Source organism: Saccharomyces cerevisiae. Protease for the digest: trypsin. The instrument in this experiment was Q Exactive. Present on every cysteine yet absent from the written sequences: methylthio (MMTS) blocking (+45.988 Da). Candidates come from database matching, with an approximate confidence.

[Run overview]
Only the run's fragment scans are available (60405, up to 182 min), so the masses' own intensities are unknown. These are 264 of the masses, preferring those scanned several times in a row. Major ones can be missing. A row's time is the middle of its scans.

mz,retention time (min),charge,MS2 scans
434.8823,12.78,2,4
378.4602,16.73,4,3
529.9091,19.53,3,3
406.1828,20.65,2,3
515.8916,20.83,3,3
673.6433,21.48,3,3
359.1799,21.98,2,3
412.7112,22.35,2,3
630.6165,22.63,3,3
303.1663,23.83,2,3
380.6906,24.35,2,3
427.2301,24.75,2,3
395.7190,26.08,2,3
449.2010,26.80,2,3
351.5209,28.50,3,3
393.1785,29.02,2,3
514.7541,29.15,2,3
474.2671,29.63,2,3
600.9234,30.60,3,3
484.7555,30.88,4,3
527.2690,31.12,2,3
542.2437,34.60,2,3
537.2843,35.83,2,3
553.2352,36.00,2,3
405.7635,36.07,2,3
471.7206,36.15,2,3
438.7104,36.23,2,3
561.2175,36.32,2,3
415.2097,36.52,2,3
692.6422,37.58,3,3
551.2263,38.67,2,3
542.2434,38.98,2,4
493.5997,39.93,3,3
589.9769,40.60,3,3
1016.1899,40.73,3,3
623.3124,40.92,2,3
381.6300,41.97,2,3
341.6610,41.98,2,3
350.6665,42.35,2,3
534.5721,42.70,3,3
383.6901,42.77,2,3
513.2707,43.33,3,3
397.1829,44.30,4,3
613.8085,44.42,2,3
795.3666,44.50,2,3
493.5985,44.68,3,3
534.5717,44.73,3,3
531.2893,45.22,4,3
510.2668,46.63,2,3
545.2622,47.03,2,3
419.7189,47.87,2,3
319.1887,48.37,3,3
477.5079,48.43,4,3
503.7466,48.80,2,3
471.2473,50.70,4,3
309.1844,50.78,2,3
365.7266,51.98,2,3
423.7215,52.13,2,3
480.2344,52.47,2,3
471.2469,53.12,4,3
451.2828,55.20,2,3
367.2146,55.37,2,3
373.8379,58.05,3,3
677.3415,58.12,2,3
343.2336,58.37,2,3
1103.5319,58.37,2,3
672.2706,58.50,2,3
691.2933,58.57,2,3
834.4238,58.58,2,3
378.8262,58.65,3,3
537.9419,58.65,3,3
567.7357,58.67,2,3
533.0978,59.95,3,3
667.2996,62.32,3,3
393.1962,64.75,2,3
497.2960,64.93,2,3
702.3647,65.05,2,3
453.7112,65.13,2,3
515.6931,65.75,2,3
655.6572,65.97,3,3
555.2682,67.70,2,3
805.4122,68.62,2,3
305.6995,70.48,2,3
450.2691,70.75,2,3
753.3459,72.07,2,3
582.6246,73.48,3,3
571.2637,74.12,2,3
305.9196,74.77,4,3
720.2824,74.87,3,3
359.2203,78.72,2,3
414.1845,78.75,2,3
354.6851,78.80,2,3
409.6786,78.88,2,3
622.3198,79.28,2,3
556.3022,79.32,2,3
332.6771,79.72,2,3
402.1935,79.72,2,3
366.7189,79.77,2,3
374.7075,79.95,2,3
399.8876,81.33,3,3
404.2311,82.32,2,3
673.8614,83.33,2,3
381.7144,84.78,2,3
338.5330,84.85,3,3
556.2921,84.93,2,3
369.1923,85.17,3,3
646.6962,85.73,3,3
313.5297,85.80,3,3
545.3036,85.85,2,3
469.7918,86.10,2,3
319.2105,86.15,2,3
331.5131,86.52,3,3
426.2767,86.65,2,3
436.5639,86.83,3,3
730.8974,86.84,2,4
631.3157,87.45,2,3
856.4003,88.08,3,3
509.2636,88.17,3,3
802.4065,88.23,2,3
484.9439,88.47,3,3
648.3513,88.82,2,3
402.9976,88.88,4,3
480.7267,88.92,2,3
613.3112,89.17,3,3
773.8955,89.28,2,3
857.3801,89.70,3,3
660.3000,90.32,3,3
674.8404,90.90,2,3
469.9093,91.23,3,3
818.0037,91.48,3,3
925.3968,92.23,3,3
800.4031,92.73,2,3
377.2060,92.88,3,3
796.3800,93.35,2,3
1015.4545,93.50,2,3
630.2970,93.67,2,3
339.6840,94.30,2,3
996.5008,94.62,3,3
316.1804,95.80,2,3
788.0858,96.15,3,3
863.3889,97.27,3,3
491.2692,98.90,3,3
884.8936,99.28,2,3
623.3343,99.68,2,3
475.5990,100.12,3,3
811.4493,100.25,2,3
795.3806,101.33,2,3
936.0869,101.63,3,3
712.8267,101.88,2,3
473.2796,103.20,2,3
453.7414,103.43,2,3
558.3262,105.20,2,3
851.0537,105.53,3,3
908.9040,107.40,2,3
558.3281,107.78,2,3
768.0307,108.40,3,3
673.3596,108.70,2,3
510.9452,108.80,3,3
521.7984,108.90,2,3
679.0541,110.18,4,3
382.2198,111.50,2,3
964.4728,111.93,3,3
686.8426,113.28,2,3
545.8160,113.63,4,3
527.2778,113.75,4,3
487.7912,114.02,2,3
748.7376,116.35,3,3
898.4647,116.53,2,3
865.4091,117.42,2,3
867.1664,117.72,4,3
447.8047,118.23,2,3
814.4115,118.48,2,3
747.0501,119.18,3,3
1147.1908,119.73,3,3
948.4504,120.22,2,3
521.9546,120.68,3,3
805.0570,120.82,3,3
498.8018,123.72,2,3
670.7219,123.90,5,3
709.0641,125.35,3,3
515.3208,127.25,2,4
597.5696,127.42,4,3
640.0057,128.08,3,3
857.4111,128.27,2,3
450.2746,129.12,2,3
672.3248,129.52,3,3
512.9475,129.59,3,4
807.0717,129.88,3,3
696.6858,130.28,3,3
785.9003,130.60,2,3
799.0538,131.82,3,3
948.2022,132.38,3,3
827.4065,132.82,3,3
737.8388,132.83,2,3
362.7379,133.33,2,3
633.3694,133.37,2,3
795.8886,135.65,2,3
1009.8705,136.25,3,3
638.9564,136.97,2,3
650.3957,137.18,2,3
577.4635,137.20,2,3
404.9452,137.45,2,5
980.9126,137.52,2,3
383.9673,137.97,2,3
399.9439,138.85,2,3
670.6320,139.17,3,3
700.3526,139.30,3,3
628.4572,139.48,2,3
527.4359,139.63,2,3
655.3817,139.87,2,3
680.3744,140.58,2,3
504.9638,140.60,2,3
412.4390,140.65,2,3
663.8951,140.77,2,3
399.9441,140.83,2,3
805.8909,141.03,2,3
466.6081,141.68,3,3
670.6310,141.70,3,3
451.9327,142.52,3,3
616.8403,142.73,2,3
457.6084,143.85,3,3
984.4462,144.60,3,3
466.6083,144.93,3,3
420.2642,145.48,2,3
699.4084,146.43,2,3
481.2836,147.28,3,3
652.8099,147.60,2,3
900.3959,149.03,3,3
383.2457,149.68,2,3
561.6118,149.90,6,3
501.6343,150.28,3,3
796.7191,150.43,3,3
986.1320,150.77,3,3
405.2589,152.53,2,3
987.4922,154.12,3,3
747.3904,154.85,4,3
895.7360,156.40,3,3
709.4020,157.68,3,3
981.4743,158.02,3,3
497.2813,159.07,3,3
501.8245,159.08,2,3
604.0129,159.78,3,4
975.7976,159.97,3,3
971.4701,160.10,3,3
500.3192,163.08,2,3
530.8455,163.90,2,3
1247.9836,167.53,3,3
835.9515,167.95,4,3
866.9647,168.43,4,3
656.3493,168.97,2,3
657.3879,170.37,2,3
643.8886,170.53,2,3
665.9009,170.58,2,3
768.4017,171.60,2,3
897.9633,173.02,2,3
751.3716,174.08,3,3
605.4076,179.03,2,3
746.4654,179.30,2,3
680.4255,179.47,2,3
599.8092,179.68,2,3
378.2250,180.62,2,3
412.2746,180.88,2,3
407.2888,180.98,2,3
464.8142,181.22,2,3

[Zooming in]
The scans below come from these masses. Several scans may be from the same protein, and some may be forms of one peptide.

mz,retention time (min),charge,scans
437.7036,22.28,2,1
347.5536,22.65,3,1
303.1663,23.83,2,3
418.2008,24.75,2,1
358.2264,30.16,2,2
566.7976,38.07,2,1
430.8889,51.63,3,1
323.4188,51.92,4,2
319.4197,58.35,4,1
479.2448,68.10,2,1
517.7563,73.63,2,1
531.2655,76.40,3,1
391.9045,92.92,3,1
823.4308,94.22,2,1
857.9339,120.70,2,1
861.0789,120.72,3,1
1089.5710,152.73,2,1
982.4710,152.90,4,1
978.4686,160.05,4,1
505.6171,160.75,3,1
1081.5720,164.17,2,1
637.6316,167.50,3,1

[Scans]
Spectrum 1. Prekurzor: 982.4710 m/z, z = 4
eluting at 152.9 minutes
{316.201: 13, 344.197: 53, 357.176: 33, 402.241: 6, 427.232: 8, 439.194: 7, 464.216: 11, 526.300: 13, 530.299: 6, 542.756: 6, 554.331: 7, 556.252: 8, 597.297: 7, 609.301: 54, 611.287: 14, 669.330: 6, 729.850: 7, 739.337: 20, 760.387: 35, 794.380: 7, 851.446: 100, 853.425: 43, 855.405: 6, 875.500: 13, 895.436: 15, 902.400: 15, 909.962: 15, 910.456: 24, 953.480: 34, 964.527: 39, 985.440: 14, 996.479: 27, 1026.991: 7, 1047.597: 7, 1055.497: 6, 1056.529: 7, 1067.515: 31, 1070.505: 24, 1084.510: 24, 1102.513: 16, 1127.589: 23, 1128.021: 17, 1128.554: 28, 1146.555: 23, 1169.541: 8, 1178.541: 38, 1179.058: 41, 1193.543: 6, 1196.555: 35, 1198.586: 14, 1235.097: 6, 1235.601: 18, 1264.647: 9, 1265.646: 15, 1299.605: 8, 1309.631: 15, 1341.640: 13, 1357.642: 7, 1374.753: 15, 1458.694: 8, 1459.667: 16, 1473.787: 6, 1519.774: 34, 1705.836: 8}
Fragment ions:
- 851.446: y7
- 853.425: y15 2+
- 964.527: y8
- 1178.541: y21 2+
- 760.387: y13 2+
- 1519.774: y13
- 953.480: y17 2+
- 357.176: internal LNE
- 910.456: y16 2+ 13C
- 1070.505: y19 2+
- 1084.510: b9-H2O
- 1127.589: y9
- 1146.555: y21-CH4SO 2+
- 739.337: b6
- 1235.601: y22 2+ 13C
- 1128.021: y20 2+
- 1102.513: b9
- 902.400: b7
- 909.962: y16 2+
- 985.440: b8-H2O
- 1198.586: b10-NH3
- 611.287: b5
- 464.216: b4
- 1264.647: y10
- 1299.605: y23 2+
- 1169.541: y21-H2O 2+
- 1705.836: y15
- 1458.694: b12
- 556.252: internal PSAHY
- 1026.991: y18 2+
- 439.194: internal FQY
- 402.241: y3
- 669.330: internal PSAHYL
- 1235.097: y22 2+
- 530.299: y4
Putative peptide: FTSQFQYTVLNEITDSM[Oxidation]SLGEPSAHYLPSHQLNR 0.99

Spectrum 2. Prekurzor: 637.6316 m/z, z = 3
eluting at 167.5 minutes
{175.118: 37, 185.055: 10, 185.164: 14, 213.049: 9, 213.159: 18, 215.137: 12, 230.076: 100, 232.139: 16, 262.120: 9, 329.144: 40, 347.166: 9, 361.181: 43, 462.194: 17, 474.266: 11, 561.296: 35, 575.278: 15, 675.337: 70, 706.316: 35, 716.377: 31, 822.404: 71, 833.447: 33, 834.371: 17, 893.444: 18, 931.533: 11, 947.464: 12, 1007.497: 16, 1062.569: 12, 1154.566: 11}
Fragment ions:
- 230.076: b2
- 822.404: y7
- 675.337: y6
- 361.181: y3
- 329.144: b3
- 175.118: y1
- 561.296: y5
- 893.444: y8
- 213.159: internal VL
- 1007.497: y9
- 185.164: internal VL-CO
- 474.266: y4
- 1154.566: y10
- 213.049: b2-NH3
- 262.120: internal FN
Putative peptide: DNVLEDAFNAFNSIGER 0.99

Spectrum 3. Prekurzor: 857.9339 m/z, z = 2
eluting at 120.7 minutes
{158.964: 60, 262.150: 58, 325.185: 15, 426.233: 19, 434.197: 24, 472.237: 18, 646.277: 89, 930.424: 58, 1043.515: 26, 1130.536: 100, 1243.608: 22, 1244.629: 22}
Fragment ions:
- 1130.536: y11
- 646.277: y6
- 930.424: y9
- 262.150: y2
- 1043.515: y10
- 434.197: y4
- 1243.608: y12
- 472.237: b5
Putative peptide: AAESLISLANVPDGDSR 0.90

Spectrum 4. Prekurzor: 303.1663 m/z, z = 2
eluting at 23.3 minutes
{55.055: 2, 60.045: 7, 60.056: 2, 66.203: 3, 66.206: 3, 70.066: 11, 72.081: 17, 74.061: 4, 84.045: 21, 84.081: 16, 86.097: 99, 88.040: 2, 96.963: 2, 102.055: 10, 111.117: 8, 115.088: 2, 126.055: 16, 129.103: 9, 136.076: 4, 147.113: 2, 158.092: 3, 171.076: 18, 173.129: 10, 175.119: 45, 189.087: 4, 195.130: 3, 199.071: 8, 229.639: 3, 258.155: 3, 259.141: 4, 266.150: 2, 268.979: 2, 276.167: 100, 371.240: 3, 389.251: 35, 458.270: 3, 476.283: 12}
Fragment ions: no assignments
Putative peptide: no confident match

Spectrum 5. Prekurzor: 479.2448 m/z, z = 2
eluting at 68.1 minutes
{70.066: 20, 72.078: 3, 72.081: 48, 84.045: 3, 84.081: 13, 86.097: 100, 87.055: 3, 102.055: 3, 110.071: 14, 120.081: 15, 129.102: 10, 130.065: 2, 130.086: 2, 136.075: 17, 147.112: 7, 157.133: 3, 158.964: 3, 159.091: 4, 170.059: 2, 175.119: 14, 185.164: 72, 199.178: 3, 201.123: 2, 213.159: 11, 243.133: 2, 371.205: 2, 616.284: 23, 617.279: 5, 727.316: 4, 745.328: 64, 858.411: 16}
Fragment ions: no assignments
Putative peptide: no confident match

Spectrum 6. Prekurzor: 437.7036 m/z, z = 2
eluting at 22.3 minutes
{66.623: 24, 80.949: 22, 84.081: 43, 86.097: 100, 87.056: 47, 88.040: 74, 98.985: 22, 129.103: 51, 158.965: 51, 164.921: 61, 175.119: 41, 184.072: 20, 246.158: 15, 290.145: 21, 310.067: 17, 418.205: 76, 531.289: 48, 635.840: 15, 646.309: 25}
Fragment ions:
- 86.097: imm(L/I)
- 418.205: y3
- 88.040: imm(D)
- 531.289: y4
- 87.056: a1
- 175.119: y1
- 290.145: y2
Putative peptide: NNDIQDR 0.99

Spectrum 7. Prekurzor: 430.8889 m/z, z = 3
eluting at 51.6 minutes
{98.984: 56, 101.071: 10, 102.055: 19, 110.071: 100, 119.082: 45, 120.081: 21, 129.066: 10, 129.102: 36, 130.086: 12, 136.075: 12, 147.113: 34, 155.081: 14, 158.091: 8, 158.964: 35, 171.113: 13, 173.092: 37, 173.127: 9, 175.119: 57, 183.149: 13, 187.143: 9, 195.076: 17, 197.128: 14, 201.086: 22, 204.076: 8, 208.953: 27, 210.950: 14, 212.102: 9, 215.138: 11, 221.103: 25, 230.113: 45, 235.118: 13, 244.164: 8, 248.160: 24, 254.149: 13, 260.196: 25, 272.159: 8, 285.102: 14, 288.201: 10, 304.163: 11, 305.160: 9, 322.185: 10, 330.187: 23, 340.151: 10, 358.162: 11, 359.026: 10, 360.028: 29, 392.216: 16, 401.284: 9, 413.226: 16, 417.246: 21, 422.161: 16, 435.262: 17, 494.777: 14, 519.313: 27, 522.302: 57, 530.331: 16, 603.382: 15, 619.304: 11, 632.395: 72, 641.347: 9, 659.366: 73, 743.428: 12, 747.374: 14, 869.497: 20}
Fragment ions:
- 110.071: imm(H)
- 659.366: y5
- 522.302: y4
- 175.119: y1
- 221.103: b2-CH4SO
- 330.187: y5 2+
- 120.081: imm(F)
- 869.497: y7
- 422.161: b3
- 285.102: b2
- 494.777: y8-H2O 2+
- 358.162: b3-CH4SO
- 322.185: y2
- 305.160: y2-NH3
- 641.347: y5-H2O
- 158.091: y1-NH3
Putative peptide: M[Oxidation]HHPLHSLFR 0.99

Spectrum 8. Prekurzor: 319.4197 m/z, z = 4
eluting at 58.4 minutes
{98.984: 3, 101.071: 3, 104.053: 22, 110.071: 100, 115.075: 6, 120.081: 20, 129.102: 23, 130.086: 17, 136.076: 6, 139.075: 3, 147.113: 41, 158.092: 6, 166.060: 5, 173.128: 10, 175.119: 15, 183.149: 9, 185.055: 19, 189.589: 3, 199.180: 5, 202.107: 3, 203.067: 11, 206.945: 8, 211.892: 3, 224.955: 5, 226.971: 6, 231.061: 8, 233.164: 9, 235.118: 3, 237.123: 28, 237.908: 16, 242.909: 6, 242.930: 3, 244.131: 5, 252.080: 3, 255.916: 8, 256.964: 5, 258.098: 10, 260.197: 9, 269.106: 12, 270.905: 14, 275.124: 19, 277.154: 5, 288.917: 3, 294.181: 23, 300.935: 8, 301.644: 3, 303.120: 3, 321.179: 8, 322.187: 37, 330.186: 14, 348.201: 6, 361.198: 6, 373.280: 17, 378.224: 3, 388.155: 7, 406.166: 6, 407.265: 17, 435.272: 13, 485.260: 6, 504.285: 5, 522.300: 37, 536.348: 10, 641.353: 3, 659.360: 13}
Against scan 7, this peptide measures about 16.00 Da lighter. Shared peaks include scan 7's y1, y2, y4, y5 and y5 2+. Shifted by that mass: that scan's b2 to 269.106, b3 to 406.166.
Fragment ions:
- 110.071: imm(H)
- 322.187: y2
- 522.300: y4
- 104.053: imm(M)
- 120.081: imm(F)
- 275.124: internal HH
- 175.119: y1
- 330.186: y5 2+
- 659.360: y5
- 435.272: y3
- 269.106: b2
- 321.179: y5-H2O 2+
- 388.155: b3-H2O
- 485.260: internal HHPL
- 406.166: b3
- 348.201: internal HPL
- 158.092: y1-NH3
- 504.285: y4-H2O
- 235.118: internal HP
- 641.353: y5-H2O
Putative peptide: MHHPLHSLFR 0.99

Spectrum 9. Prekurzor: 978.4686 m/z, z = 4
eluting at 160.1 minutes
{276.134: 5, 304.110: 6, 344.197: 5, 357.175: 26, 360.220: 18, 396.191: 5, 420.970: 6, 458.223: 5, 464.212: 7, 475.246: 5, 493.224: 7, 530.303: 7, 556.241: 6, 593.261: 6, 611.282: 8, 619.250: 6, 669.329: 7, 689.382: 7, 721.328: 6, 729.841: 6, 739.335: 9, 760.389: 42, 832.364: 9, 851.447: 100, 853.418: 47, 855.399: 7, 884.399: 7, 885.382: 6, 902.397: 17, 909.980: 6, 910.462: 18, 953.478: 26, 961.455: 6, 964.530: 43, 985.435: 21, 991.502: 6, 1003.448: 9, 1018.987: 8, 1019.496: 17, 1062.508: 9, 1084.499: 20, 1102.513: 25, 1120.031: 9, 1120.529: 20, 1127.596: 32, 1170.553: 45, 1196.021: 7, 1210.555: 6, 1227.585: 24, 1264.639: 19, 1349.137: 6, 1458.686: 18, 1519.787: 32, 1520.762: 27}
Against scan 1, the neutral mass is about 16.01 Da lighter. Recurring here: that scan's y7, y8, y9, y10, y13, y13 2+, y15 2+ and y17 2+. Shifted by that mass, divided by the ion's charge: scan 1's y18 2+ to 1018.987, y19 2+ to 1062.508, y20 2+ to 1120.031, y21 2+ to 1170.553.
Fragment ions:
- 851.447: y7
- 853.418: y15 2+
- 1170.553: y21 2+
- 964.530: y8
- 760.389: y13 2+
- 1519.787: y13
- 1127.596: y9
- 953.478: y17 2+
- 357.175: internal LNE
- 1102.513: b9
- 985.435: b8-H2O
- 1084.499: b9-H2O
- 1120.529: y20 2+ 13C
- 1264.639: y10
- 1458.686: b12
- 1019.496: y18 2+ 13C
- 902.397: b7
- 739.335: b6
- 1120.031: y20 2+
- 1003.448: b8
- 1062.508: y19 2+
- 1018.987: y18 2+
- 611.282: b5
- 464.212: b4
- 530.303: y4
- 669.329: internal PSAHYL
- 884.399: b7-H2O
- 721.328: b6-H2O
- 593.261: b5-H2O
- 885.382: b7-NH3
- 458.223: internal NEIT
- 276.134: internal QF
Putative peptide: FTSQFQYTVLNEITDSMSLGEPSAHYLPSHQLNR 0.99

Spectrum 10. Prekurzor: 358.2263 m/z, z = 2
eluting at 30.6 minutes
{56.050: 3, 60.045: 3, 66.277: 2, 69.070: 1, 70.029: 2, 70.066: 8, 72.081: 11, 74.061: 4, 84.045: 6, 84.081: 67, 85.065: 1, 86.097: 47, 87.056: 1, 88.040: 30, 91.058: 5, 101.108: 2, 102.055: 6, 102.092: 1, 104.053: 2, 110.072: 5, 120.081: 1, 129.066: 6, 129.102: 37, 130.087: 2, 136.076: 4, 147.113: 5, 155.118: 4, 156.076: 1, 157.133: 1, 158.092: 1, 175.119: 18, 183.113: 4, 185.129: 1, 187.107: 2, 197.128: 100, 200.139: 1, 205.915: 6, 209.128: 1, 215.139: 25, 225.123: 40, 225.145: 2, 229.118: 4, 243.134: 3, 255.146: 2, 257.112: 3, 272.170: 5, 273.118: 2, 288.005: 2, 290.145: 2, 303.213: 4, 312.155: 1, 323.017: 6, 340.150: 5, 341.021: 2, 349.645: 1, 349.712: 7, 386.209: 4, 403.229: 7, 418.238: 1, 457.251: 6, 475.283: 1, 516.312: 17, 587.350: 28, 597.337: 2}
Fragment ions:
- 84.081: imm(K-NH3)
- 129.102: y1-H2O
- 587.350: y6
- 516.312: y5
- 70.066: imm(P)
- 349.712: precursor-NH3 2+
- 147.113: y1
- 183.113: b2-NH3
- 60.045: imm(S)
- 101.108: a1
- 130.087: y1-NH3
- 200.139: b2
Putative peptide: KAKPGSK 0.25

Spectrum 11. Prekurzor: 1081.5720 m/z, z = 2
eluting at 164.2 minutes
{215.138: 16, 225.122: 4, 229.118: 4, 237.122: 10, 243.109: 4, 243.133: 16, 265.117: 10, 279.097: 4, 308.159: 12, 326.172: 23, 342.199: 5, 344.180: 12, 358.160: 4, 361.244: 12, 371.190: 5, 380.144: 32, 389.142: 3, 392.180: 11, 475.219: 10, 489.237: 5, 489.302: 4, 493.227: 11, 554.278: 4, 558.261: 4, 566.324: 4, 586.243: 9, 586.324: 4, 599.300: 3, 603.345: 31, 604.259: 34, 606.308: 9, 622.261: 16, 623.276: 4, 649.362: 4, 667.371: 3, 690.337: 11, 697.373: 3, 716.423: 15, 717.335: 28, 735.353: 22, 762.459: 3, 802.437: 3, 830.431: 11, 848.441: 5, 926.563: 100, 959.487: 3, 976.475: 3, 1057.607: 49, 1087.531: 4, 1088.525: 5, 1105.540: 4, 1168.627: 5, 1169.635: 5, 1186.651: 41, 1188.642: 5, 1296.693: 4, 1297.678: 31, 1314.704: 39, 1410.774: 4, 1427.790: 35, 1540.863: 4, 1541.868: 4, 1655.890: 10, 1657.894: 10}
Fragment ions:
- 926.563: y8
- 1057.607: y9
- 1186.651: y10
- 1314.704: y11
- 1427.790: y12
- 604.259: b5-H2O
- 380.144: internal TYD
- 1297.678: y11-NH3
- 603.345: y5
- 717.335: b6-H2O
- 326.172: b3-H2O
- 735.353: b6
- 622.261: b5
- 215.138: a2
- 243.133: b2
- 716.423: y6
- 361.244: y3
- 344.180: b3
- 830.431: b7-H2O
- 493.227: internal LTYD
- 392.180: internal YDL
- 265.117: internal TY
- 237.122: internal TY-CO
- 1655.890: y14
- 1169.635: y10-NH3
- 848.441: b7
- 1168.627: y10-H2O
- 1088.525: b9-NH3
- 371.190: internal LQE
- 342.199: internal DLL
- 489.237: b4-H2O
- 279.097: internal YD
- 1541.868: y13 13C
- 1087.531: b9-H2O
- 1105.540: b9
- 1540.863: y13
- 489.302: y4
- 1296.693: y11-H2O
- 586.324: y5-NH3
- 225.122: b2-H2O
- 229.118: internal DL
- 566.324: internal PLLNQ
- 243.109: internal NQ
- 1410.774: y12-NH3
- 667.371: internal PLLNQT
Putative peptide: ELTYDLLQEMPLLNQTIK 0.99

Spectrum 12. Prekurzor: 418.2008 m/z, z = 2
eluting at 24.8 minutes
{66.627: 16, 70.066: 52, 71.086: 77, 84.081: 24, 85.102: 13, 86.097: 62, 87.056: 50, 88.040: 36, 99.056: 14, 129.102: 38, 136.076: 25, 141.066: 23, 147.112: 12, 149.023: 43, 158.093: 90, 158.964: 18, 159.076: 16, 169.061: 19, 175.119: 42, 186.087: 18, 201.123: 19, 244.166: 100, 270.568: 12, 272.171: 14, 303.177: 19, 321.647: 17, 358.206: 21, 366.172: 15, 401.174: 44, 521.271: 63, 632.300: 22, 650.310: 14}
Fragment ions:
- 244.166: y2
- 158.093: a2
- 521.271: y4
- 70.066: imm(P)
- 87.056: a1
- 129.102: y1-H2O
- 136.076: imm(Y)
- 84.081: imm(K-NH3)
- 632.300: y5-H2O
- 358.206: y3
- 169.061: b2-NH3
- 186.087: b2
- 650.310: y5
- 147.112: y1
Putative peptide: NAEYNPK 0.99

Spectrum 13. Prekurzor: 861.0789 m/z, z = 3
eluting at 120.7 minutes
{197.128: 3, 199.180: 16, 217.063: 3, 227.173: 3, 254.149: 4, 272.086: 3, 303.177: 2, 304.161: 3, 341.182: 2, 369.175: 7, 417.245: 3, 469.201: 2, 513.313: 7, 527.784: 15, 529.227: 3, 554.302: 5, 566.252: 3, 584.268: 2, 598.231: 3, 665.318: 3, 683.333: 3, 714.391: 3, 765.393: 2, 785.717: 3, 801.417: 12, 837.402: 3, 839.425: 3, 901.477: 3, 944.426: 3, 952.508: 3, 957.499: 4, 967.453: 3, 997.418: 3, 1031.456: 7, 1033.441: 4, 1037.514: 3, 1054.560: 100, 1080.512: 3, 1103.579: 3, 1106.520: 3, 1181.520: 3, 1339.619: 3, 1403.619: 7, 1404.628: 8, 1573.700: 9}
Fragment ions:
- 1054.560: y11
- 527.784: y11 2+
- 801.417: y8
- 513.313: y5
- 1033.441: b10
- 957.499: y10
- 254.149: internal PGV
- 272.086: b3-H2O
- 839.425: y16 2+
- 714.391: y7
- 529.227: b6-H2O
- 341.182: internal PGVS
- 303.177: y3
Putative peptide: DSSGSIDKNEFM[Oxidation]SIPGVSSNPLAGR 0.90

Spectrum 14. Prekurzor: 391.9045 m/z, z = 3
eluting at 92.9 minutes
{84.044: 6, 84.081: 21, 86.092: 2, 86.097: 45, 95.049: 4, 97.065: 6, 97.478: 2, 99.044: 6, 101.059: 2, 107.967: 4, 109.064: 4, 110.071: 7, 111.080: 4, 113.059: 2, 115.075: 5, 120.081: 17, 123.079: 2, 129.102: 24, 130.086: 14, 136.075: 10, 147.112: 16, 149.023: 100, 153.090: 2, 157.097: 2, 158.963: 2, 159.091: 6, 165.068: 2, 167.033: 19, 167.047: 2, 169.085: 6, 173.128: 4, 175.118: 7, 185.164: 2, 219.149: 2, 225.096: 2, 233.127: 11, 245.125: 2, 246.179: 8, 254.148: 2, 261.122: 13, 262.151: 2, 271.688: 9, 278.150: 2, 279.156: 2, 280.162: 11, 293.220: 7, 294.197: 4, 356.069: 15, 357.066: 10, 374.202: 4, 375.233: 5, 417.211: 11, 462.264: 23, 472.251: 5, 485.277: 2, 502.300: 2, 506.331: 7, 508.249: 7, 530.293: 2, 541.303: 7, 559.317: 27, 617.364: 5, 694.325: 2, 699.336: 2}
Fragment ions:
- 86.097: imm(L/I)
- 559.317: y5
- 462.264: y4
- 84.081: imm(K-NH3)
- 280.162: y5 2+
- 136.075: imm(Y)
- 175.118: y1
- 541.303: y5-H2O
- 375.233: y3
- 374.202: internal PYI
- 502.300: b4
- 485.277: b4-NH3
- 245.125: y2-NH3
- 262.151: y2
Putative peptide: LKPYIPSLSR 0.99

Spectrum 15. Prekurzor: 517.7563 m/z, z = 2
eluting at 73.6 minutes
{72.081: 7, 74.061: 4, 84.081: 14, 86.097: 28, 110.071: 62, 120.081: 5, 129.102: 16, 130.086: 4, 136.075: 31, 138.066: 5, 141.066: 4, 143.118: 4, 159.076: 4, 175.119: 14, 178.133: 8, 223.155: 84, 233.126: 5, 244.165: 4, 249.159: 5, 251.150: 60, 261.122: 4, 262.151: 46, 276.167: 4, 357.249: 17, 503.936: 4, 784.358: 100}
Fragment ions:
- 784.358: y6
- 223.155: a2
- 110.071: imm(H)
- 251.150: b2
- 262.151: y2
- 136.075: imm(Y)
- 86.097: imm(L/I)
- 175.119: y1
- 120.081: imm(F)
- 233.126: internal PY-CO
- 261.122: internal PY
Putative peptide: HLPYFDSR 0.90

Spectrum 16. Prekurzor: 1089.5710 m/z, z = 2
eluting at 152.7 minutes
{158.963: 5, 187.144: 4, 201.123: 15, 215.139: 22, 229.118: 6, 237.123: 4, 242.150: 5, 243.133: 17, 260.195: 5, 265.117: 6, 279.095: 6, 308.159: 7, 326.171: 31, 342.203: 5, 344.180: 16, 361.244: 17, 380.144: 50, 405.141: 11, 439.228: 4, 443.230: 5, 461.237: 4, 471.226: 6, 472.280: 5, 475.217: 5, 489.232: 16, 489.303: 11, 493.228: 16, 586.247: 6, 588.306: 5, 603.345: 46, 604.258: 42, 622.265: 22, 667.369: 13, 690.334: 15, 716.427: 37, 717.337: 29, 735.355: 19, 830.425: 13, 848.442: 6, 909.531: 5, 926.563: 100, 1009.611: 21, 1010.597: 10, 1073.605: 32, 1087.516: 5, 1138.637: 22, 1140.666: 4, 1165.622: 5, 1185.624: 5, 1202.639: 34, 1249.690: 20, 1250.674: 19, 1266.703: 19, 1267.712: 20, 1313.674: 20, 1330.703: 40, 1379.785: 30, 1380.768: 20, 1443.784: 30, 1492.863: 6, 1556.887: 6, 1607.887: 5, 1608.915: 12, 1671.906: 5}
Compared with scan 11, this peptide measures about 16.00 Da heavier. Shared peaks include that scan's b5, b6, b7, y3, y4, y5, y6 and y8. Moved by the same mass: scan 11's y9 to 1073.605, y10 to 1202.639, y11 to 1330.703, y12 to 1443.784, y13 to 1556.887.
Fragment ions:
- 926.563: y8
- 380.144: internal TYD
- 603.345: y5
- 604.258: b5-H2O
- 1330.703: y11
- 716.427: y6
- 1202.639: y10
- 1073.605: y9
- 326.171: b3-H2O
- 1443.784: y12
- 1379.785: y12-CH4SO
- 717.337: b6-H2O
- 215.139: a2
- 1138.637: y10-CH4SO
- 622.265: b5
- 1267.712: y11-CH4SO 13C
- 1313.674: y11-NH3
- 735.355: b6
- 1266.703: y11-CH4SO
- 243.133: b2
- 361.244: y3
- 344.180: b3
- 493.228: internal LTYD
- 489.232: b4-H2O
- 201.123: internal DL-CO
- 830.425: b7-H2O
- 489.303: y4
- 405.141: internal QEM[Oxidation]
- 1556.887: y13
- 1492.863: y13-CH4SO
- 279.095: internal YD
- 265.117: internal TY
- 848.442: b7
- 229.118: internal DL
- 342.203: internal DLL
- 472.280: y4-NH3
- 1087.516: b9-H2O
- 909.531: y8-NH3
- 242.150: internal LQ
- 1671.906: y14
- 1185.624: y10-NH3
- 260.195: y2
- 237.123: internal TY-CO
Putative peptide: ELTYDLLQEM[Oxidation]PLLNQTIK 0.99

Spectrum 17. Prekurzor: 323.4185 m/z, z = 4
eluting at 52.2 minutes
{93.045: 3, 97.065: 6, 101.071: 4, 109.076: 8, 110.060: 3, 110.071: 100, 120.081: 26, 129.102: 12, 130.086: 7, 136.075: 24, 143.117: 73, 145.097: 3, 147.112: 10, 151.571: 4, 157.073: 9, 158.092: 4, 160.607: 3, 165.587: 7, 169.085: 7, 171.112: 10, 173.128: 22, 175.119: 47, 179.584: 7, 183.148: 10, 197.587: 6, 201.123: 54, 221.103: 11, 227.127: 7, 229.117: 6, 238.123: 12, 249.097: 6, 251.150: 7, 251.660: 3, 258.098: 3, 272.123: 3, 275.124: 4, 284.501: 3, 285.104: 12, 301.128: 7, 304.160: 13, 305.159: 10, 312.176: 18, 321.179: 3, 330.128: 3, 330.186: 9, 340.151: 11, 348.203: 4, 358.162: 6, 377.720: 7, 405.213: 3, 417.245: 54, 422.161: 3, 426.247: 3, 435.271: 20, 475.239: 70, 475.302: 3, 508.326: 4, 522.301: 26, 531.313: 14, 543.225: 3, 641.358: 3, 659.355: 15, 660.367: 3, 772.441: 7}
The same neutral mass as scan 7, in a different charge state. Recurring here: that scan's b2, b3, y1, y4, y5 and y5 2+.
Fragment ions:
- 110.071: imm(H)
- 175.119: y1
- 120.081: imm(F)
- 522.301: y4
- 435.271: y3
- 659.355: y5
- 285.104: b2
- 221.103: b2-CH4SO
- 305.159: y2-NH3
- 330.186: y5 2+
- 377.720: y6-H2O 2+
- 772.441: y6
- 358.162: b3-CH4SO
- 158.092: y1-NH3
- 348.203: internal HPL
- 321.179: y5-H2O 2+
- 641.358: y5-H2O
- 426.247: y7-H2O 2+
- 422.161: b3
Putative peptide: M[Oxidation]HHPLHSLFR 0.99

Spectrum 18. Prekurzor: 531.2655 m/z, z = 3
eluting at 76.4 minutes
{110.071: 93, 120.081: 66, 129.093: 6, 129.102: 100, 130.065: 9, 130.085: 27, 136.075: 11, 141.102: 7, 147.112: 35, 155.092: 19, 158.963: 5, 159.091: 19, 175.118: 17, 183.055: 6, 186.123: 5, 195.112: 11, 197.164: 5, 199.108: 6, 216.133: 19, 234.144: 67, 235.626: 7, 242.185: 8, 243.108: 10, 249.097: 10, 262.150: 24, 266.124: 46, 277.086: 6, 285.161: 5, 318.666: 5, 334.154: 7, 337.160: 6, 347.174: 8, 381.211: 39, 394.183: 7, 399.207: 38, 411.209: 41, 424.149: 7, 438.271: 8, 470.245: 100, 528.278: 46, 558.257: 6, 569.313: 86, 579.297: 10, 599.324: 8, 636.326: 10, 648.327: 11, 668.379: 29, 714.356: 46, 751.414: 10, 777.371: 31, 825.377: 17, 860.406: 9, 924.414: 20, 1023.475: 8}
Fragment ions:
- 470.245: y4
- 110.071: imm(H)
- 569.313: y5
- 120.081: imm(F)
- 399.207: y3
- 777.371: b7
- 668.379: y6
- 262.150: y2
- 924.414: b8
- 175.118: y1
- 648.327: b6
- 751.414: y7-CH4SO
- 860.406: b8-CH4SO
- 1023.475: b9
- 242.185: b2
- 424.149: internal FEM[Oxidation]
- 235.626: y4 2+
- 277.086: internal EM[Oxidation]
- 199.108: b4-NH3 2+
- 285.161: y5 2+
Putative peptide: KLDGSFEM[Oxidation]VVAHSR 0.99

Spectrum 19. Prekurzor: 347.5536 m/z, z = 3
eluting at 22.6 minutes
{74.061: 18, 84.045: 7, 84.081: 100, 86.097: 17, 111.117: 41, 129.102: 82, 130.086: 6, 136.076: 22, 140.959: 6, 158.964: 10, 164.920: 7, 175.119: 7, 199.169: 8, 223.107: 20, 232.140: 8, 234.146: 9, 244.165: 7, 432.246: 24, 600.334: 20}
Fragment ions:
- 84.081: imm(K-NH3)
- 129.102: y1-H2O
- 432.246: y4
- 600.334: y6
- 74.061: y1 2+
- 86.097: imm(L/I)
- 234.146: y2
- 130.086: y1-NH3
Putative peptide: KLAKPAPTSK 0.90

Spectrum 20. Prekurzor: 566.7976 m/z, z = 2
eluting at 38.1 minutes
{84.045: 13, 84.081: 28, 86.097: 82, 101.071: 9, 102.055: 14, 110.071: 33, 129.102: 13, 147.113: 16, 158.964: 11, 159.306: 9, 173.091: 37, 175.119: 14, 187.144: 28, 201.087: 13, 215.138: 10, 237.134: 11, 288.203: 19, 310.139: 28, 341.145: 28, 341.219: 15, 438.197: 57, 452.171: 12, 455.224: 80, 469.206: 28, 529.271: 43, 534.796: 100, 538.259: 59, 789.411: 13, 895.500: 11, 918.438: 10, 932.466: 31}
Fragment ions: no assignments
Putative peptide: unknown

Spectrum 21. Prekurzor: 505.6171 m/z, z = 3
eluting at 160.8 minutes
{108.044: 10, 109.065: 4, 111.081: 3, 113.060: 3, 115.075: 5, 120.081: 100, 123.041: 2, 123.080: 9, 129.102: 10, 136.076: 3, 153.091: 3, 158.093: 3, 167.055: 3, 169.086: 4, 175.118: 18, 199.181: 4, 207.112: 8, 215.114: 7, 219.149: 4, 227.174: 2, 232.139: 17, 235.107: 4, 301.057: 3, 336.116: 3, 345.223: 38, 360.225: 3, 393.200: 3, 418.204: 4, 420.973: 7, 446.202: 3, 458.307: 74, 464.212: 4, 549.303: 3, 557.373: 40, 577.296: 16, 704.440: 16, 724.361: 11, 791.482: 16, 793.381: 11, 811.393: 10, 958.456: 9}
Fragment ions:
- 120.081: imm(F)
- 458.307: y4
- 557.373: y5
- 345.223: y3
- 175.118: y1
- 232.139: y2
- 704.440: y6
- 791.482: y7
- 577.296: b5
- 793.381: b7-H2O
- 724.361: b6
- 811.393: b7
- 958.456: b8
- 207.112: internal FS-CO
- 215.114: y2-NH3
- 235.107: internal FS
- 199.181: internal LL-CO
- 464.212: b4
- 158.093: y1-NH3
- 336.116: internal YGD
- 549.303: a5
- 446.202: b4-H2O
- 360.225: internal FVL
- 136.076: imm(Y)
- 227.174: internal LL
Putative peptide: KYGDIFSFVLLGR 0.99

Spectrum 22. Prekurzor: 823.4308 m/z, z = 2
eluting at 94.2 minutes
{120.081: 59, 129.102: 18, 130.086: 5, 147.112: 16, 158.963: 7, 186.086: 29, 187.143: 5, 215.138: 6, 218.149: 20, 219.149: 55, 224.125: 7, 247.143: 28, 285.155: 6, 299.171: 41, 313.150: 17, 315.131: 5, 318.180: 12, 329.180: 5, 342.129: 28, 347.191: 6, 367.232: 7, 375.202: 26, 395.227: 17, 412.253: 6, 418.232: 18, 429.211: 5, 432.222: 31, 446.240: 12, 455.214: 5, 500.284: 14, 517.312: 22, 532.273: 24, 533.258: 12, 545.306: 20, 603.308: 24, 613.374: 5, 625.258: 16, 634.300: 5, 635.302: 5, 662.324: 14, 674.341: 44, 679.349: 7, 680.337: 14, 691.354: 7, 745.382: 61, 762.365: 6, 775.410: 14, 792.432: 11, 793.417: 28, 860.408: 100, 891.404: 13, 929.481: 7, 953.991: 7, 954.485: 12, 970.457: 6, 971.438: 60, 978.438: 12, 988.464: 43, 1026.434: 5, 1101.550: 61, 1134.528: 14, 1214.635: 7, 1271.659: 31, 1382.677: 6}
Fragment ions: no assignments
Putative peptide: no peptide assigned

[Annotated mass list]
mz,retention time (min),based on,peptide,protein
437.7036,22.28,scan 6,NNDIQDR,ERG11
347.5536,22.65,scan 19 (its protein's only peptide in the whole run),KLAKPAPTSK,TDA4 (rests on one peptide)
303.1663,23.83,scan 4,unknown,-
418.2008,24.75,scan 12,NAEYNPK,SPT15
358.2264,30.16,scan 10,KAKPGSK (only a guess),"Conserved protein (A6ZN35), if the peptide is right"
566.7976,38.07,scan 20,unknown,-
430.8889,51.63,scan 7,M[Oxidation]HHPLHSLFR,ERG11
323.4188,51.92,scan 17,M[Oxidation]HHPLHSLFR,ERG11
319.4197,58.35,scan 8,MHHPLHSLFR,ERG11
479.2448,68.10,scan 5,unknown,-
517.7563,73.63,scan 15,HLPYFDSR,THG1
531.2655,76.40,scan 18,KLDGSFEM[Oxidation]VVAHSR,NCP1
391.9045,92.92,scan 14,LKPYIPSLSR,ERV29
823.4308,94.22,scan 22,unknown,-
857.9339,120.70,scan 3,AAESLISLANVPDGDSR,KTR6
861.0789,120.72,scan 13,DSSGSIDKNEFM[Oxidation]SIPGVSSNPLAGR,CNB1
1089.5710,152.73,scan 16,ELTYDLLQEM[Oxidation]PLLNQTIK,ERG11
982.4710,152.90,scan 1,FTSQFQYTVLNEITDSM[Oxidation]SLGEPSAHYLPSHQLNR,NCP1
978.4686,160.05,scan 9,FTSQFQYTVLNEITDSMSLGEPSAHYLPSHQLNR,NCP1
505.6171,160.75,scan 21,KYGDIFSFVLLGR,ERG11
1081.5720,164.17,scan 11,ELTYDLLQEMPLLNQTIK,ERG11
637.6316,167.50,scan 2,DNVLEDAFNAFNSIGER,HUL5

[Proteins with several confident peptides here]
- Scans 1, 9 and 18: 2 peptides of NADPH--cytochrome P450 reductase (NCP1, P16603). These scans cover residues 220-253 and 598-611 of its 691 residues.
- Scans 6, 7, 8, 11, 16, 17 and 21: 4 peptides of Lanosterol 14-alpha demethylase CYP51 (ERG11, P10614). These scans cover residues 86-98, 275-281, 354-371 and 376-385 of its 530 residues.